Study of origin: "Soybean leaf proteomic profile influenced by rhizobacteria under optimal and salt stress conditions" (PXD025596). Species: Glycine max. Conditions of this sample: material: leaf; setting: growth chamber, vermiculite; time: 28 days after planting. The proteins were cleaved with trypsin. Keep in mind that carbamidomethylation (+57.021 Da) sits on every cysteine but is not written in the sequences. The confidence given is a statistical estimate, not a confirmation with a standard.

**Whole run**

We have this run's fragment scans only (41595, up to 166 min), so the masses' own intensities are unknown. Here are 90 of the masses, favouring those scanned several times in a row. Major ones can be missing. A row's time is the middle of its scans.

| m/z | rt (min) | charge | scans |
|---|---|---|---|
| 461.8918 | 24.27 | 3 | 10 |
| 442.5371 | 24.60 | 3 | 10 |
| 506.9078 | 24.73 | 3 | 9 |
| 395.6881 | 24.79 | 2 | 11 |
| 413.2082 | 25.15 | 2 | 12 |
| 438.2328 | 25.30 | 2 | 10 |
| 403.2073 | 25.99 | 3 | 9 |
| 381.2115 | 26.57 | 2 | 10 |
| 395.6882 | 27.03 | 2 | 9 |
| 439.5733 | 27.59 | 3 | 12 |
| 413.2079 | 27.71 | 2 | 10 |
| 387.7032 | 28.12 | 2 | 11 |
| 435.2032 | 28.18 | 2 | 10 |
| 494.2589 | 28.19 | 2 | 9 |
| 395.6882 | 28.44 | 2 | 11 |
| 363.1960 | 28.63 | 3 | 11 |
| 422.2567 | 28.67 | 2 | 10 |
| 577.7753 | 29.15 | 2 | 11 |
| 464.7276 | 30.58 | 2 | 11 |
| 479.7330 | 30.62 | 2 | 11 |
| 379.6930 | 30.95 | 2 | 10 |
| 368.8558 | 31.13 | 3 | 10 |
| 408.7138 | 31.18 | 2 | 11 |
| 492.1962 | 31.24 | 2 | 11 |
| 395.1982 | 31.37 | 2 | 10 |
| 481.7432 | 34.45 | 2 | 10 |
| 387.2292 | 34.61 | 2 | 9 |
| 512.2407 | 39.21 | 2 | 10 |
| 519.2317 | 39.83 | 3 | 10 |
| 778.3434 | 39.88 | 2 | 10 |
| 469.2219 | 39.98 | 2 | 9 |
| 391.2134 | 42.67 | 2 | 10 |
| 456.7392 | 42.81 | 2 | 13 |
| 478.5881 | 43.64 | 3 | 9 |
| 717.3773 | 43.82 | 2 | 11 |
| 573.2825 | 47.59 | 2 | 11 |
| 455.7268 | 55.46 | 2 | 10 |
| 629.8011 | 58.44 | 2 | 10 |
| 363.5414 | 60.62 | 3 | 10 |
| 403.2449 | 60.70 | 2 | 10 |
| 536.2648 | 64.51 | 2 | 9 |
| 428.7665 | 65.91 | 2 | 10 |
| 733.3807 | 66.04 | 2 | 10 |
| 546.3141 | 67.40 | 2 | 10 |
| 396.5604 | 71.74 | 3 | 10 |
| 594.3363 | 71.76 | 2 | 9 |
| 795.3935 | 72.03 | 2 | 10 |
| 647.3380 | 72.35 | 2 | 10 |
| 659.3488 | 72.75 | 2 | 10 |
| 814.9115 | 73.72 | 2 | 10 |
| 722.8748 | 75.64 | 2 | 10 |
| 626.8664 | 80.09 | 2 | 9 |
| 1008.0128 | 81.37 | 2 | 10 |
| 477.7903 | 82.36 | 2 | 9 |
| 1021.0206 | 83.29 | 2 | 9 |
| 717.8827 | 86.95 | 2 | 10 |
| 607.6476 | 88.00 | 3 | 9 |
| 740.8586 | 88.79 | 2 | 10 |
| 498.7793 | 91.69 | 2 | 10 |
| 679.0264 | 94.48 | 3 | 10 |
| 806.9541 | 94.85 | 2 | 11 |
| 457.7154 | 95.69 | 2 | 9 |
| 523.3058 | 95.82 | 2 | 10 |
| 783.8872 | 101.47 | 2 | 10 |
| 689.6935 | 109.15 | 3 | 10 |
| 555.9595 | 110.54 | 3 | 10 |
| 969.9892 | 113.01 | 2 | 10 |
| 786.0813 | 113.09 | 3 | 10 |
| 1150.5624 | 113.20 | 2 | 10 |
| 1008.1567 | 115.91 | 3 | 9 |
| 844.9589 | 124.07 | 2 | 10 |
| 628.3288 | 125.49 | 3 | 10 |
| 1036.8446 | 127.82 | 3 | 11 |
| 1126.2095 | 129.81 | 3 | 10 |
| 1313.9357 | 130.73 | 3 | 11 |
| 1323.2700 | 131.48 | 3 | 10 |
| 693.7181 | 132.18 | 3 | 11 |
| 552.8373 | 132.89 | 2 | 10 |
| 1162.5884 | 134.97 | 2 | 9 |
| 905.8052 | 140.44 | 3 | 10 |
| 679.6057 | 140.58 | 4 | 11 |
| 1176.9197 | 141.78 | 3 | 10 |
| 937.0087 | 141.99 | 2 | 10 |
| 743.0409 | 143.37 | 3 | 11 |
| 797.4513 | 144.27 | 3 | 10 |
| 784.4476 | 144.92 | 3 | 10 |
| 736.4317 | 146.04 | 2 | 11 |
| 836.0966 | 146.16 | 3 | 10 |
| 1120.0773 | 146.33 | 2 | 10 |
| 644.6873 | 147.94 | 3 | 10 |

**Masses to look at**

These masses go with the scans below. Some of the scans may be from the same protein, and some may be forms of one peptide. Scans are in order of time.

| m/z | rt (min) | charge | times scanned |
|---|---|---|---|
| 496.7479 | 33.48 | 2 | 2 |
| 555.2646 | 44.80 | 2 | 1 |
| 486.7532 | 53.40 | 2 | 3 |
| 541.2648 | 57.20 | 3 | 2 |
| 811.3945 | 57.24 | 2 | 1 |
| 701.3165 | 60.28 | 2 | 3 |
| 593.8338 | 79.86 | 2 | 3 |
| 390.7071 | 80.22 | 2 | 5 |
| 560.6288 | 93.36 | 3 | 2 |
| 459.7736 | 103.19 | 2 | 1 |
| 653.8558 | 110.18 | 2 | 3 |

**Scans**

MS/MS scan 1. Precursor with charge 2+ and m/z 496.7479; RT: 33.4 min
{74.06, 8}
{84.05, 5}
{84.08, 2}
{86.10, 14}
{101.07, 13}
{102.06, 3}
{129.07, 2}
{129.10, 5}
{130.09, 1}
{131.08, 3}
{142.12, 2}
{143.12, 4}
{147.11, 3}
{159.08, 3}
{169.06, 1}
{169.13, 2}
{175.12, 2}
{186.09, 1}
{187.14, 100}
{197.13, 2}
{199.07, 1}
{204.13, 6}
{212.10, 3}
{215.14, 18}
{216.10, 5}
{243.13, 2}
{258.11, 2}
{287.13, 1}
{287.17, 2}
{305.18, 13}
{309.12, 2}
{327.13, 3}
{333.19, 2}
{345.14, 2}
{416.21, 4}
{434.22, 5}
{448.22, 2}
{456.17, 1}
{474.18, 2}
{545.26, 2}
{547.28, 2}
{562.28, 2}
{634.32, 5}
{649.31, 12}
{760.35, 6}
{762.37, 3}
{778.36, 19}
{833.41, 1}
Fragment assignments:
y1 +K	147.11
y2 +G	204.13
y3 +T	305.18
y4 +E	434.22
y5 +Q	562.28
y6 +S	649.31
y7 +E	778.36
b2 +TL	215.14
y1-H2O	129.10
y1-NH3	130.09
y3-H2O	287.17
y4-H2O	416.21
y5-NH3	545.26
y7-H2O	760.35
b2-H2O	197.13
a1	74.06
a2	187.14
int TG-CO	131.08
int TG	159.08
int SQ	216.10
int LE	243.13
int QE	258.11
int ESQ-H2O	327.13
int ESQ	345.14
int ESQE	474.18
immonium E-H2O	84.05
immonium K-NH3	84.08
immonium L/I	86.10
immonium Q	101.07
immonium E	102.06
Assignment: TLESQETGK
Assignment confidence: 0.99
Next best: none close
From: Peptidyl-prolyl cis-trans isomerase (CYP28, I1LAV9)

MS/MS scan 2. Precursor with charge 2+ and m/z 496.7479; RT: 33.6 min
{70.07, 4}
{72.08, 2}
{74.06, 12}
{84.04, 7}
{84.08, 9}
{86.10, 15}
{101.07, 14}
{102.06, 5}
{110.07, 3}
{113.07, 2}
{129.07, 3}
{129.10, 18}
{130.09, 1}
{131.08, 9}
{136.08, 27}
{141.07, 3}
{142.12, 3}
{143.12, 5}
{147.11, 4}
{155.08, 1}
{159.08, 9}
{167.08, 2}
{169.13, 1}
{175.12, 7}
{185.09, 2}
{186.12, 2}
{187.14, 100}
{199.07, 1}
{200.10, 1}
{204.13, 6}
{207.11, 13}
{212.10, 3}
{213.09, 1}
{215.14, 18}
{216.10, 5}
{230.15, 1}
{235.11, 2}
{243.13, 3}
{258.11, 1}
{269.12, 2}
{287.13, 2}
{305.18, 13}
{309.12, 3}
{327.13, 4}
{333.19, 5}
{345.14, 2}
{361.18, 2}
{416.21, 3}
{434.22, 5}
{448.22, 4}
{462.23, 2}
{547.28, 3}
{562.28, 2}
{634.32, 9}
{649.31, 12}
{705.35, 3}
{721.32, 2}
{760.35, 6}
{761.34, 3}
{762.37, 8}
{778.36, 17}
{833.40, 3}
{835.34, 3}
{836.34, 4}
Same precursor as scan 1 and at about the same time. The peaks in common include that scan's b2, y1, y2, y3, y4, y5, y6 and y7.
Fragment assignments:
y1 +K	147.11
y2 +G	204.13
y3 +T	305.18
y4 +E	434.22
y5 +Q	562.28
y6 +S	649.31
y7 +E	778.36
b2 +TL	215.14
y1-H2O	129.10
y1-NH3	130.09
y2-H2O	186.12
y4-H2O	416.21
y7-H2O	760.35
a1	74.06
a2	187.14
int TG-CO	131.08
int TG-H2O	141.07
int TG	159.08
int SQ	216.10
int LE	243.13
int QE	258.11
int ESQ-H2O	327.13
int ESQ	345.14
immonium E-H2O	84.04
immonium K-NH3	84.08
immonium L/I	86.10
immonium Q	101.07
immonium E	102.06
Assignment: TLESQETGK
Assignment confidence: 0.99
Next best: none close
From: Peptidyl-prolyl cis-trans isomerase (CYP28, I1LAV9)

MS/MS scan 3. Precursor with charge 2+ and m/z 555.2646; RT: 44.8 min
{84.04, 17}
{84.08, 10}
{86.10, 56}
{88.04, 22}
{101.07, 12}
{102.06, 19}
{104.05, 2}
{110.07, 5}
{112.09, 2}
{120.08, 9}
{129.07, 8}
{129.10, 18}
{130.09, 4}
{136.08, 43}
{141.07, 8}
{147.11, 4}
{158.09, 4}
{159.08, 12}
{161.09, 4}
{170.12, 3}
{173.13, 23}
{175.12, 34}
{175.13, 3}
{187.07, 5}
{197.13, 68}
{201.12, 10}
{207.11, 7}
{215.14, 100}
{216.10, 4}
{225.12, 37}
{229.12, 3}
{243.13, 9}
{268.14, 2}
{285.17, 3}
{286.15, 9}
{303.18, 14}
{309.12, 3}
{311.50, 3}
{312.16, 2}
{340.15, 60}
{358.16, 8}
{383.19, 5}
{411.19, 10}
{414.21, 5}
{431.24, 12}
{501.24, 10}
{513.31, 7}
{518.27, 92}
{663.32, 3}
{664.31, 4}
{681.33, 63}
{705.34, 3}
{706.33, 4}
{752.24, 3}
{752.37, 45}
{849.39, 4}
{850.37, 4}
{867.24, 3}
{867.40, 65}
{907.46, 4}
Fragment assignments:
y1 +R	175.12
y2 +Q	303.18
y3 +Q	431.24
y4 +S	518.27
y5 +Y	681.33
y6 +A	752.37
y7 +D	867.40
b2 +EL	243.13
b3 +D	358.16
y1-NH3	158.09
y2-H2O	285.17
y2-NH3	286.15
y3-NH3	414.21
y4-NH3	501.24
y5-H2O	663.32
y5-NH3	664.31
y7-H2O	849.39
y7-NH3	850.37
b2-H2O	225.12
b3-H2O	340.15
b4-H2O	411.19
a1	102.06
a2	215.14
int DA-CO	159.08
int DA	187.07
int LD-CO	201.12
int SQ	216.10
int LD	229.12
immonium E-H2O	84.04
immonium L/I	86.10
immonium D	88.04
immonium Q	101.07
immonium R-NH3	112.09
immonium Y	136.08
Assignment: ELDAYSQQR
Assignment confidence: 0.99
Next best: none close
From: Acidic endochitinase (LOC100810929, C6T8G2)

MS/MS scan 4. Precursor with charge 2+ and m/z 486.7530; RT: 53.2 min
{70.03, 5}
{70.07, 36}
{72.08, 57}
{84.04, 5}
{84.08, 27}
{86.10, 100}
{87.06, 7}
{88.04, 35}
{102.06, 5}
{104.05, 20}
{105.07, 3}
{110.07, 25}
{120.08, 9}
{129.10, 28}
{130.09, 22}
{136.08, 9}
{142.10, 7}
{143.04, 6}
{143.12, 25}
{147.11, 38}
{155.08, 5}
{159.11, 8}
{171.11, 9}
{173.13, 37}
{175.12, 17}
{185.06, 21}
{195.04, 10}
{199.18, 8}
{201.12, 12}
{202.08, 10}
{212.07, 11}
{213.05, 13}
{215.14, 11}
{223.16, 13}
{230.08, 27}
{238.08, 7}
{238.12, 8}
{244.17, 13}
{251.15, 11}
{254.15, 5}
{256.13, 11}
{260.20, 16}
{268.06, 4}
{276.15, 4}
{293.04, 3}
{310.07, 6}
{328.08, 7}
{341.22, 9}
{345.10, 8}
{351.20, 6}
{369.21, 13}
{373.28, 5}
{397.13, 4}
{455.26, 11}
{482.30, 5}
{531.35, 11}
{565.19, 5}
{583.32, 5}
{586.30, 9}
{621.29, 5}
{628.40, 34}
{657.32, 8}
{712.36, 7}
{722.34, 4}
Fragment assignments:
y1 +K	147.11
y2 +I	260.20
y3 +I	373.28
y5 +GT	531.35
y6 +P	628.40
b2 +DN	230.08
b3 +D	345.10
y1-H2O	129.10
y1-NH3	130.09
b2-H2O	212.07
b2-NH3	213.05
b3-NH3	328.08
a1	88.04
a2	202.08
int PG	155.08
int TI	215.14
int PGT-H2O	238.12
int PGT	256.13
int PGTI	369.21
int PGTII	482.30
immonium P	70.07
immonium K-NH3	84.08
immonium L/I	86.10
immonium N	87.06
Assignment: DNDPGTIIK
Assignment confidence: 0.99
Next best: none close
From: Rhodanese domain-containing protein (GLYMA_19G145800, I1N964)

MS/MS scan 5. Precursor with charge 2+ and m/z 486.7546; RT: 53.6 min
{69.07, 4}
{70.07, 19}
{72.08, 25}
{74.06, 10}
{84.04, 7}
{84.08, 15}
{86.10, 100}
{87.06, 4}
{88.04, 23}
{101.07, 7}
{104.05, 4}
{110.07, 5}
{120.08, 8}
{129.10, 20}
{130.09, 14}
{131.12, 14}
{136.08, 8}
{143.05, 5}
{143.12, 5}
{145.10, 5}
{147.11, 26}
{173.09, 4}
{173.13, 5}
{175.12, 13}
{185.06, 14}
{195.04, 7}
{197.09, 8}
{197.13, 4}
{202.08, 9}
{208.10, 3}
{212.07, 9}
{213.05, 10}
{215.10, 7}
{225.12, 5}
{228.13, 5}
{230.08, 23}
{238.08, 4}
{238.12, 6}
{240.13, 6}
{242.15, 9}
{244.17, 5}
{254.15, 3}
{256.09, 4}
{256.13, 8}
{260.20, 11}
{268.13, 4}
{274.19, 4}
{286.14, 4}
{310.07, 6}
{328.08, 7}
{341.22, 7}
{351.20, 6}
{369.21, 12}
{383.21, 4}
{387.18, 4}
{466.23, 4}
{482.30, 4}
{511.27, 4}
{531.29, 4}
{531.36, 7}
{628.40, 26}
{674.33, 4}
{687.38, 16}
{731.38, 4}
The same precursor as scan 4 and at about the same time. Recurring here: scan 4's b2, y1, y2, y5 and y6.
Fragment assignments:
y1 +K	147.11
y2 +I	260.20
y5 +GTI	531.36
y6 +P	628.40
b2 +DN	230.08
y1-H2O	129.10
y1-NH3	130.09
b2-H2O	212.07
b2-NH3	213.05
b3-NH3	328.08
a1	88.04
a2	202.08
int PGT-H2O	238.12
int PGT	256.13
int PGTI	369.21
int PGTII	482.30
immonium P	70.07
immonium T	74.06
immonium K-NH3	84.08
immonium L/I	86.10
immonium N	87.06
Assignment: DNDPGTIIK
Assignment confidence: 0.99
Next best: none close
From: Rhodanese domain-containing protein (GLYMA_19G145800, I1N964)

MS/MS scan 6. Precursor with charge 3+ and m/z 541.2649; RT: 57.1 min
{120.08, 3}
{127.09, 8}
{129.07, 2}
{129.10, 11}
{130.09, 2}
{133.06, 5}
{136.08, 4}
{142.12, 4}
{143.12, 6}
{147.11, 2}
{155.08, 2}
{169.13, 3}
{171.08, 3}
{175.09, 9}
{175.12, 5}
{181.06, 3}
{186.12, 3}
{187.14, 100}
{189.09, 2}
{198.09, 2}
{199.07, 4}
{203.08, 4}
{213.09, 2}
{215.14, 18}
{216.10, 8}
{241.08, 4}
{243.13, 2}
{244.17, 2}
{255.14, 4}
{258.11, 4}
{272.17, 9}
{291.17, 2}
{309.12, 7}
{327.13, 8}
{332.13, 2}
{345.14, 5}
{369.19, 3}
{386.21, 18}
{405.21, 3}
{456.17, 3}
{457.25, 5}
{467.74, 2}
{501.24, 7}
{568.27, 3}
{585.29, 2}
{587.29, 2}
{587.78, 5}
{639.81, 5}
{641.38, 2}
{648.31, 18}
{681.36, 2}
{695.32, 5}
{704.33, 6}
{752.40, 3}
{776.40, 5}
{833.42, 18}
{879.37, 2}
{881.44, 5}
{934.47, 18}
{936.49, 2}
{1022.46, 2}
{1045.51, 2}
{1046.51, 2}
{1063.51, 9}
Compared with scan 1, the neutral mass is about 629.29 Da heavier. Recurring here: that scan's b2. Moved by the same mass: that scan's y1 to 776.40 (y6 here), y2 to 833.42 (y7 here), y3 to 934.47 (y8 here), y4 to 1063.51 (y9 here).
Fragment assignments:
y1 +R	175.12
y2 +P	272.17
y3 +N	386.21
y4 +D	501.24
y5 +F	648.31
y6 +K	776.40
y7 +G	833.42
y8 +T	934.47
y8++	467.74
y9 +E	1063.51
y11++ +SQ	639.81
y12++ +E	704.33
b2 +TL	215.14
y2-NH3	255.14
y3-NH3	369.19
y9-H2O	1045.51
y10-H2O++	587.29
y10-NH3++	587.78
y12-H2O++	695.32
a2	187.14
int GK	186.12
int SQ-H2O	198.09
int SQ	216.10
int LE	243.13
int QE	258.11
int DNP	327.13
int ESQ	345.14
immonium F	120.08
y9-H2O isotope	1046.51
Assignment: TLESQETGKFDNPR
Assignment confidence: 0.99
Next best: none close
From: Peptidyl-prolyl cis-trans isomerase (CYP28, I1LAV9)
Probable co-eluting peptide: AMEALYNSGK/2 at m/z 542.26, with y1 147.11, b2 203.08, y3 291.17, b3 332.13, y4 405.21, y5 568.27, y7 752.40, y8 881.44

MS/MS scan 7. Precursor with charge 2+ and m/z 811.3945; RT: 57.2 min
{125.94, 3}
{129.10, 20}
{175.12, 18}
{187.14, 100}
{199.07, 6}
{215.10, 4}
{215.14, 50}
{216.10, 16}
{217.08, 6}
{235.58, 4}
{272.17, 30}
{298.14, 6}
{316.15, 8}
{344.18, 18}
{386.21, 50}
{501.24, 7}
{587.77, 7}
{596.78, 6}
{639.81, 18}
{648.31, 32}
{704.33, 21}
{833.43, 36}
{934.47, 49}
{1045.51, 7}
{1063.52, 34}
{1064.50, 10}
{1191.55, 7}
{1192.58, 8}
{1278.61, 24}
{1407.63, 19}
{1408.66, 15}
The same neutral mass as scan 6, at another charge and at about the same time. The peaks in common include that scan's y3, y4, y5, y7, y8, y9, y11++ and y12++.
Fragment assignments:
y1 +R	175.12
y2 +P	272.17
y3 +N	386.21
y4 +D	501.24
y5 +F	648.31
y7 +GK	833.43
y8 +T	934.47
y9 +E	1063.52
y11 +SQ	1278.61
y11++	639.81
y12++ +E	704.33
b2 +TL	215.14
b3 +E	344.18
y9-H2O	1045.51
y10-NH3++	587.77
a2	187.14
int ES-H2O	199.07
int SQ	216.10
int ES	217.08
Assignment: TLESQETGKFDNPR
Assignment confidence: 0.99
Next best: none close
From: Peptidyl-prolyl cis-trans isomerase (CYP28, I1LAV9)

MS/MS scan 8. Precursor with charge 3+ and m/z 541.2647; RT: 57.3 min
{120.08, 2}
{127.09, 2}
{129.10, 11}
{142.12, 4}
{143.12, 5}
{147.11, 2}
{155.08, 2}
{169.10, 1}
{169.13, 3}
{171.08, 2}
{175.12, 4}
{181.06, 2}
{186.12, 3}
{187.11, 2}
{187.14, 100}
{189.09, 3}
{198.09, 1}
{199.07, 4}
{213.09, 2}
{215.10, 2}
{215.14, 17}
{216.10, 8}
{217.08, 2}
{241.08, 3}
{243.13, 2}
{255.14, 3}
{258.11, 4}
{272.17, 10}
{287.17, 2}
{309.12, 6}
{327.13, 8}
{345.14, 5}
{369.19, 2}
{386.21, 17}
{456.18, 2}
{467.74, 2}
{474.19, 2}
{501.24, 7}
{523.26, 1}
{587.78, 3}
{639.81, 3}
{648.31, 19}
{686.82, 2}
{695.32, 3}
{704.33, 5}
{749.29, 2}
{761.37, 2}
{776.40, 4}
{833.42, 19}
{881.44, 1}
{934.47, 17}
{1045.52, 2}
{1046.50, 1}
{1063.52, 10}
Same precursor as scan 6 and at about the same time. The peaks in common include scan 6's y5, y6, y7, y8, y8++, y9, y11++ and y12++.
Fragment assignments:
y1 +R	175.12
y2 +P	272.17
y3 +N	386.21
y4 +D	501.24
y5 +F	648.31
y6 +K	776.40
y7 +G	833.42
y8 +T	934.47
y8++	467.74
y9 +E	1063.52
y11++ +SQ	639.81
y12++ +E	704.33
b2 +TL	215.14
y2-NH3	255.14
y3-NH3	369.19
y9-NH3	1046.50
y9-H2O++	523.26
y10-NH3++	587.78
y12-H2O++	695.32
a2	187.14
int GK	186.12
int ES-CO	189.09
int SQ-H2O	198.09
int ES-H2O	199.07
int SQ	216.10
int ES	217.08
int LE	243.13
int QE	258.11
int TGK	287.17
int DNP	327.13
int ESQ	345.14
immonium F	120.08
Assignment: TLESQETGKFDNPR
Assignment confidence: 0.99
Next best: none close
From: Peptidyl-prolyl cis-trans isomerase (CYP28, I1LAV9)

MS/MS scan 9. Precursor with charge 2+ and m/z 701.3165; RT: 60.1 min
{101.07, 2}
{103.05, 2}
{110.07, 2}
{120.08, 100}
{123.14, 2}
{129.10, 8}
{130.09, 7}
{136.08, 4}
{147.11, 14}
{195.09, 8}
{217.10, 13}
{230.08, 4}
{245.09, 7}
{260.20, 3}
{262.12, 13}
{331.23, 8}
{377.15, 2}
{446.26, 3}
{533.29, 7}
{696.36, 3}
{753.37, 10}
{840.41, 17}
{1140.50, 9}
Fragment assignments:
y1 +K	147.11
y2 +I	260.20
y3 +A	331.23
y4 +D	446.26
y5 +S	533.29
y6 +Y	696.36
y7 +G	753.37
y8 +S	840.41
y11 +DGQ	1140.50
b2 +FN	262.12
b3 +D	377.15
y1-H2O	129.10
y1-NH3	130.09
b2-NH3	245.09
int ND	230.08
immonium Q	101.07
immonium F	120.08
immonium Y	136.08
Assignment: FNDGQSGYSDAIK
Assignment confidence: 0.99
Next best: none close
From: Acidic endochitinase (LOC100810929, C6T8G2)

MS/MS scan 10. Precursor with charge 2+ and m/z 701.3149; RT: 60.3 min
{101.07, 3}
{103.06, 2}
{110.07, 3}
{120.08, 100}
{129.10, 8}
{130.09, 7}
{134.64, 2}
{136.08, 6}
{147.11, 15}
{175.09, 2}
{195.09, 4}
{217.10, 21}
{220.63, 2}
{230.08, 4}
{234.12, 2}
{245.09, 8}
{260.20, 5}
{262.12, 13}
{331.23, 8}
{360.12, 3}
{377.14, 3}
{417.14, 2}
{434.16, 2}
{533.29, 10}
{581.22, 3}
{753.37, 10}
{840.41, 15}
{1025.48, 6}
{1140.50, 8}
Same precursor as scan 9 and at about the same time. Recurring here: scan 9's b3, y1, y2, y3, y5, y7, y8 and y11.
Fragment assignments:
y1 +K	147.11
y2 +I	260.20
y3 +A	331.23
y5 +SD	533.29
y7 +GY	753.37
y8 +S	840.41
y10 +GQ	1025.48
y11 +D	1140.50
b2 +FN	262.12
b3 +D	377.14
b4 +G	434.16
y1-H2O	129.10
y1-NH3	130.09
b2-NH3	245.09
b3-NH3	360.12
b4-NH3	417.14
a2	234.12
int ND	230.08
immonium Q	101.07
immonium F	120.08
immonium Y	136.08
Assignment: FNDGQSGYSDAIK
Assignment confidence: 0.99
Next best: none close
From: Acidic endochitinase (LOC100810929, C6T8G2)

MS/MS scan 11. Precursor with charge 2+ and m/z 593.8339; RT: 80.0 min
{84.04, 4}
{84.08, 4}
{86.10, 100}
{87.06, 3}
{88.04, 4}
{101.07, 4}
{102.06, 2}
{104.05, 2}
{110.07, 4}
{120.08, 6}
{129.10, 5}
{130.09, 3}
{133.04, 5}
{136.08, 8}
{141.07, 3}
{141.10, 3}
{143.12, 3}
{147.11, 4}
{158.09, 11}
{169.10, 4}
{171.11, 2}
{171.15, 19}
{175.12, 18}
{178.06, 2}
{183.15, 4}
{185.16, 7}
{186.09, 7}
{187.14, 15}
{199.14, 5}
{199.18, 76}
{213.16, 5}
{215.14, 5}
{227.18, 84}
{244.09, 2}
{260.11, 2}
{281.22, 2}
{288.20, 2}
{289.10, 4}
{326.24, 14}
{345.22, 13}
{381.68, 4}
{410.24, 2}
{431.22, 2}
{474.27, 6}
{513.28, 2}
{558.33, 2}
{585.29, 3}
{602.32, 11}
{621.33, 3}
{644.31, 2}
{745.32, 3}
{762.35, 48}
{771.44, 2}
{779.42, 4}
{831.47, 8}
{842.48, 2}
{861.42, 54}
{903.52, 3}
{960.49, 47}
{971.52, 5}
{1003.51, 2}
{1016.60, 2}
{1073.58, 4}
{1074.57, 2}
Fragment assignments:
y1 +R	175.12
y2 +L	288.20
y3 +G	345.22
y4 +E	474.27
y5 +Q	602.32
y6 +C	762.35
y6++	381.68
y7 +V	861.42
y7++	431.22
y8 +V	960.49
y9 +L	1073.58
b2 +LL	227.18
b3 +V	326.24
y1-NH3	158.09
y5-NH3	585.29
y6-NH3	745.32
a2	199.18
int GL-CO	143.12
int GL	171.11
int VV-CO	171.15
int LV-CO	185.16
int VV	199.14
int LV	213.16
int VC	260.11
int CQ	289.10
immonium E-H2O	84.04
immonium L/I	86.10
immonium Q	101.07
immonium E	102.06
immonium C(cam)	133.04
Assignment: LLVVCQEGLR
Assignment confidence: 0.99
Next best: none close
From: Rhodanese domain-containing protein (GLYMA_19G145800, I1N964)

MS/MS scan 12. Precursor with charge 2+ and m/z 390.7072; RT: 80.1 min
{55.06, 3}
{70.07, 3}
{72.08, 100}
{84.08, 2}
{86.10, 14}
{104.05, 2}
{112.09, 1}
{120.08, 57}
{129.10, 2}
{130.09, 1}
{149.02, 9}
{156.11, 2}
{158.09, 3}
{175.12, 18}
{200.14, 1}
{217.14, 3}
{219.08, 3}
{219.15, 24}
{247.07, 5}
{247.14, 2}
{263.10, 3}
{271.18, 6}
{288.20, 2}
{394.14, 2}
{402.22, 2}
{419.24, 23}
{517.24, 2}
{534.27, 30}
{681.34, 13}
Fragment assignments: no ion series assigned
Assignment: not identified

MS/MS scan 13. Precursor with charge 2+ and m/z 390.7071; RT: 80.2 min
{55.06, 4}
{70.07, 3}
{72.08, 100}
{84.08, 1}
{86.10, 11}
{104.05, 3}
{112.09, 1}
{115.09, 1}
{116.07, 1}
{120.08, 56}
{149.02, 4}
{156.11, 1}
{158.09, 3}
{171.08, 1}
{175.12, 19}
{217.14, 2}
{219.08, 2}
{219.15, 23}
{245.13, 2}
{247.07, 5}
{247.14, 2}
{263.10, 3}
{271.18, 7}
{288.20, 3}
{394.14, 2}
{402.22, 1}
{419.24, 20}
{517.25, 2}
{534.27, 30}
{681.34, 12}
Fragment assignments: no ion series assigned
Assignment: no peptide assigned

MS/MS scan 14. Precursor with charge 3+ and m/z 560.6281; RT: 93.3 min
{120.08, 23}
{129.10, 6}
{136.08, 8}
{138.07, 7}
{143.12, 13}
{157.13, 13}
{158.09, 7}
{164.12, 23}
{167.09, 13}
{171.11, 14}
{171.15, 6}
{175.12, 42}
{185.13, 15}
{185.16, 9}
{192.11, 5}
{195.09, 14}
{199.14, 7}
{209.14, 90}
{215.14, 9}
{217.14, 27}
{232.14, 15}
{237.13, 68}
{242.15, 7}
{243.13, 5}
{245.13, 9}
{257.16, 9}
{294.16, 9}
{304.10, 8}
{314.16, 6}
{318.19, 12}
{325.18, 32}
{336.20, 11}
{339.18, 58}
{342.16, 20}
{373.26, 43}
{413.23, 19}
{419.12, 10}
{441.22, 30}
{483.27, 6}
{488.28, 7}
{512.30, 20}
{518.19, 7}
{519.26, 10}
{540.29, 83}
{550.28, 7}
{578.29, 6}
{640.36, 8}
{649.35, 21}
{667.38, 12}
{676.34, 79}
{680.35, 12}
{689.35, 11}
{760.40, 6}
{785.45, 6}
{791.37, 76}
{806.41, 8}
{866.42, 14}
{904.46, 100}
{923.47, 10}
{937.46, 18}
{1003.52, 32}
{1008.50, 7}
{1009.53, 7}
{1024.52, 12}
Fragment assignments:
y1 +R	175.12
y3 +VV	373.26
y4 +D	488.28
y6 +GM	676.34
y7 +D	791.37
y8 +I	904.46
y9 +V	1003.52
b2 +HV	237.13
b3 +V	336.20
b4 +F	483.27
b5 +G	540.29
b6++ +H	339.18
y1-NH3	158.09
y2-NH3	257.16
b3-H2O	318.19
a2	209.14
a5	512.30
int GH-CO	167.09
int VV-CO	171.15
int GH	195.09
int VV	199.14
int GHV	294.16
int DGM	304.10
int FGH	342.16
int DGMD	419.12
int VFGH	441.22
immonium F	120.08
Assignment: HVVFGHVIDGMDVVR
Assignment confidence: 0.99
Next best: none close
From: Peptidyl-prolyl cis-trans isomerase (CYP28, I1LAV9)

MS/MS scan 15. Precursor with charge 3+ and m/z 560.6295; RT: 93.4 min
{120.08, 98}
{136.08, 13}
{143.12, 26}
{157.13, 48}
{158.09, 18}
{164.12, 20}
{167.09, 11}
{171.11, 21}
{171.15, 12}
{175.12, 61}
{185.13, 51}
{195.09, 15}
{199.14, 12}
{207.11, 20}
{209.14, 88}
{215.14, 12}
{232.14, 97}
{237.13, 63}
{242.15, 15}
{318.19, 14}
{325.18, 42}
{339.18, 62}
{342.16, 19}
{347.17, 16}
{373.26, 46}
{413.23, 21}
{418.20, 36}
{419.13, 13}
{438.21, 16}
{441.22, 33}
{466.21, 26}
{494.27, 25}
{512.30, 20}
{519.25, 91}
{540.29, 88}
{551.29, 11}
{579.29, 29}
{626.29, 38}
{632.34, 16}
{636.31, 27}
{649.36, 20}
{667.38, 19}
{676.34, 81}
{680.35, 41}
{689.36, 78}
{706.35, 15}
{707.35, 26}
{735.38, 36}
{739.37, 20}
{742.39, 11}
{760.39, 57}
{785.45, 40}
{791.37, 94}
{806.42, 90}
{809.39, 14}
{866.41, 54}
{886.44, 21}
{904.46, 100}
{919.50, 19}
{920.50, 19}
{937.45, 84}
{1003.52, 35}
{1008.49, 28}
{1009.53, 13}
Same precursor as scan 14 and at about the same time. Recurring here: that scan's b5, b6++, y1, y3, y6, y7, y8 and y9.
Fragment assignments:
y1 +R	175.12
y3 +VV	373.26
y6 +GMD	676.34
y7 +D	791.37
y8 +I	904.46
y9 +V	1003.52
b2 +HV	237.13
b5 +VFG	540.29
b6++ +H	339.18
y1-NH3	158.09
y8-H2O	886.44
b3-H2O	318.19
a2	209.14
a5	512.30
int FGH	342.16
int DGMD	419.13
int VFGH	441.22
immonium F	120.08
Assignment: HVVFGHVIDGMDVVR
Assignment confidence: 0.99
Next best: none close
From: Peptidyl-prolyl cis-trans isomerase (CYP28, I1LAV9)
Probable co-eluting peptide: VDNHIGVAIAGLTADGR/3 at m/z 560.30, with y2 232.14, y3 347.17, y4 418.20, b4 466.21, y5 519.25, b5 579.29, y6 632.34, b6 636.31, y7 689.36, b7 735.38, y8 760.39, b8 806.42, b9 919.50

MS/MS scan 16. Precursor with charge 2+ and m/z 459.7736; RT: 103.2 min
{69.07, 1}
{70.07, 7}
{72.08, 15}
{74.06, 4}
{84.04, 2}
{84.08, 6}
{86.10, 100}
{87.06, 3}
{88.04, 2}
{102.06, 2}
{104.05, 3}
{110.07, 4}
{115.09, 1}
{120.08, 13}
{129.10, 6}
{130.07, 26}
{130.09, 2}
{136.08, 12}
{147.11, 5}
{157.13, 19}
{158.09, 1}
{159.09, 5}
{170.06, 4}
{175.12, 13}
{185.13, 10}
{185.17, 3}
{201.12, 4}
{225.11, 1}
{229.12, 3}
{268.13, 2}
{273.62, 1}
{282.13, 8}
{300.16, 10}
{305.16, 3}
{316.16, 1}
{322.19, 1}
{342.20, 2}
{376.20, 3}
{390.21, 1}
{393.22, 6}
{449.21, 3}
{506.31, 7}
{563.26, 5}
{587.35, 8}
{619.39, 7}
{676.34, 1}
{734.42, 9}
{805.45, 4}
Fragment assignments:
y1 +R	175.12
y2 +F	322.19
y3 +A	393.22
y4 +L	506.31
y5 +L	619.39
y6 +D	734.42
y7 +A	805.45
b2 +LA	185.13
b3 +D	300.16
y1-NH3	158.09
y2-NH3	305.16
y3-NH3	376.20
a2	157.13
int DL-CO	201.12
int DL	229.12
int DLL	342.20
immonium L/I	86.10
immonium D	88.04
immonium F	120.08
Assignment: LADLLAFR
Assignment confidence: 0.99
Next best: none close
From: Long-chain-fatty-acid--CoA ligase (LOC100807687, I1JQU3)

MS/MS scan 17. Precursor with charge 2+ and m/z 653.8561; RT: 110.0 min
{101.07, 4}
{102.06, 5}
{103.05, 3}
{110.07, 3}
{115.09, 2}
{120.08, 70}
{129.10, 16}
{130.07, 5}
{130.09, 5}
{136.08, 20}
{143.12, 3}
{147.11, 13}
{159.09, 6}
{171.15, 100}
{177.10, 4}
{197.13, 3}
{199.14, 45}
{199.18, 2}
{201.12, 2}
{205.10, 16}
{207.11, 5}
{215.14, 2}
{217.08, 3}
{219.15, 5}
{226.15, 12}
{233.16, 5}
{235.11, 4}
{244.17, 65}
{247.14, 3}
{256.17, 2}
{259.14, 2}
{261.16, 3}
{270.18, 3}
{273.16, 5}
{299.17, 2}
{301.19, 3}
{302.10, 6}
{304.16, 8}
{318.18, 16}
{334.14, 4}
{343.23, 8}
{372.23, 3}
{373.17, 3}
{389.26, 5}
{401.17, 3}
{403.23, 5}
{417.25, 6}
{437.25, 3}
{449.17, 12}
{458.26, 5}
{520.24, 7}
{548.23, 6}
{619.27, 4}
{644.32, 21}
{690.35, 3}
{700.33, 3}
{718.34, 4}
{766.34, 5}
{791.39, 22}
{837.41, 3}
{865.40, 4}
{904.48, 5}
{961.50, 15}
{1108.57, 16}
Fragment assignments:
y1 +K	147.11
y2 +P	244.17
y3 +V	343.23
y4 +D	458.26
y6 +GE	644.32
y7 +F	791.39
y8 +L	904.48
y9 +G	961.50
y10 +F	1108.57
b2 +VV	199.14
b4 +FG	403.23
y1-H2O	129.10
y1-NH3	130.09
y2-H2O	226.15
a2	171.15
int FG-CO	177.10
int VP	197.13
int FG	205.10
int VF-CO	219.15
int LF-CO	233.16
int VF	247.14
int LF	261.16
int GED	302.10
int VFG	304.16
int FGL	318.18
int FGE	334.14
int GEDV	401.17
int VFGL	417.25
int FGED	449.17
immonium E	102.06
immonium F	120.08
Assignment: VVFGLFGEDVPK
Assignment confidence: 0.99
Next best: none close
From: Peptidyl-prolyl cis-trans isomerase (CYP28, I1LAV9)

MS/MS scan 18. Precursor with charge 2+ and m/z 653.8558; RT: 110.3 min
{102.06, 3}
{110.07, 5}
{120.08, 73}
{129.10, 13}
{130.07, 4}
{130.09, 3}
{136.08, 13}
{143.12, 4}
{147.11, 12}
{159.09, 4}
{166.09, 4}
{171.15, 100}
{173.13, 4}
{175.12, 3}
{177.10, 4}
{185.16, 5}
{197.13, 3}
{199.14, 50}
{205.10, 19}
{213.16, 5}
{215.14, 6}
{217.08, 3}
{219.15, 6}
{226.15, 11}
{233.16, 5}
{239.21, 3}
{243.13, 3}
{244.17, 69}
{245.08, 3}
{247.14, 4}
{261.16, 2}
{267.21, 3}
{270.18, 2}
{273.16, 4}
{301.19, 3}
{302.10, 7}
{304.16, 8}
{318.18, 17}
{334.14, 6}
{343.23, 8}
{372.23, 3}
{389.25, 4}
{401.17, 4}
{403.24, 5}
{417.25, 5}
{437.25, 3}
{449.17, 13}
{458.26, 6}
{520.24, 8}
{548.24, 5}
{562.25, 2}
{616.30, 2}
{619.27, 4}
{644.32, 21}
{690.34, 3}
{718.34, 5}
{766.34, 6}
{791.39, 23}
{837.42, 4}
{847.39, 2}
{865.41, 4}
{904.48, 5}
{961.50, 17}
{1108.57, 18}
The same precursor as scan 17 and at about the same time. Shared peaks include scan 17's y2, y3, y4, y6, y7, y8, y9 and y10.
Fragment assignments:
y1 +K	147.11
y2 +P	244.17
y3 +V	343.23
y4 +D	458.26
y6 +GE	644.32
y7 +F	791.39
y8 +L	904.48
y9 +G	961.50
y10 +F	1108.57
b2 +VV	199.14
b4 +FG	403.24
y1-H2O	129.10
y1-NH3	130.09
y2-H2O	226.15
a2	171.15
int FG-CO	177.10
int VP	197.13
int FG	205.10
int ED-CO	217.08
int VF-CO	219.15
int LF-CO	233.16
int ED	245.08
int VF	247.14
int LF	261.16
int GED	302.10
int VFG	304.16
int FGL	318.18
int FGE	334.14
int GEDV	401.17
int VFGL	417.25
int FGED	449.17
immonium E	102.06
immonium F	120.08
Assignment: VVFGLFGEDVPK
Assignment confidence: 0.99
Next best: none close
From: Peptidyl-prolyl cis-trans isomerase (CYP28, I1LAV9)

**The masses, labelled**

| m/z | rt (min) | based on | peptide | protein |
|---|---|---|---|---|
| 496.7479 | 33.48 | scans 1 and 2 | TLESQETGK | CYP28 |
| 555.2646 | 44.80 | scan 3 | ELDAYSQQR | Acidic endochitinase (C6T8G2) |
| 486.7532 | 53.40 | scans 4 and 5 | DNDPGTIIK | Rhodanese domain-containing protein (I1N964) |
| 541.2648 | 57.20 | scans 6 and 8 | TLESQETGKFDNPR | CYP28 |
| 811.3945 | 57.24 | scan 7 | TLESQETGKFDNPR | CYP28 |
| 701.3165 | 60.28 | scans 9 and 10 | FNDGQSGYSDAIK | Acidic endochitinase (C6T8G2) |
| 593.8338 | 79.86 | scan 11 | LLVVCQEGLR | Rhodanese domain-containing protein (I1N964) |
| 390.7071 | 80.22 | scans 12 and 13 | no label | - |
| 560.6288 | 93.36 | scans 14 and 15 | HVVFGHVIDGMDVVR | CYP28 |
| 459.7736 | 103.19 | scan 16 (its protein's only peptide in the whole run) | LADLLAFR | Long-chain-fatty-acid--CoA ligase (I1JQU3) (rests on one peptide) |
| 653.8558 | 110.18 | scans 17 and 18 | VVFGLFGEDVPK | CYP28 |

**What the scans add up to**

- Scans 1, 2, 6, 7, 8, 14, 15, 17 and 18: 4 peptides of Peptidyl-prolyl cis-trans isomerase (CYP28, I1LAV9). These scans cover residues 114-125 and 220-248 of its 263 residues.
- Scans 3, 9 and 10: 2 peptides of Acidic endochitinase (LOC100810929, C6T8G2). These scans cover residues 167-175 and 284-296 of its 299 residues.
- Scans 4, 5 and 11: 2 peptides of Rhodanese domain-containing protein (GLYMA_19G145800, I1N964). These scans cover residues 119-127 and 164-173 of its 259 residues.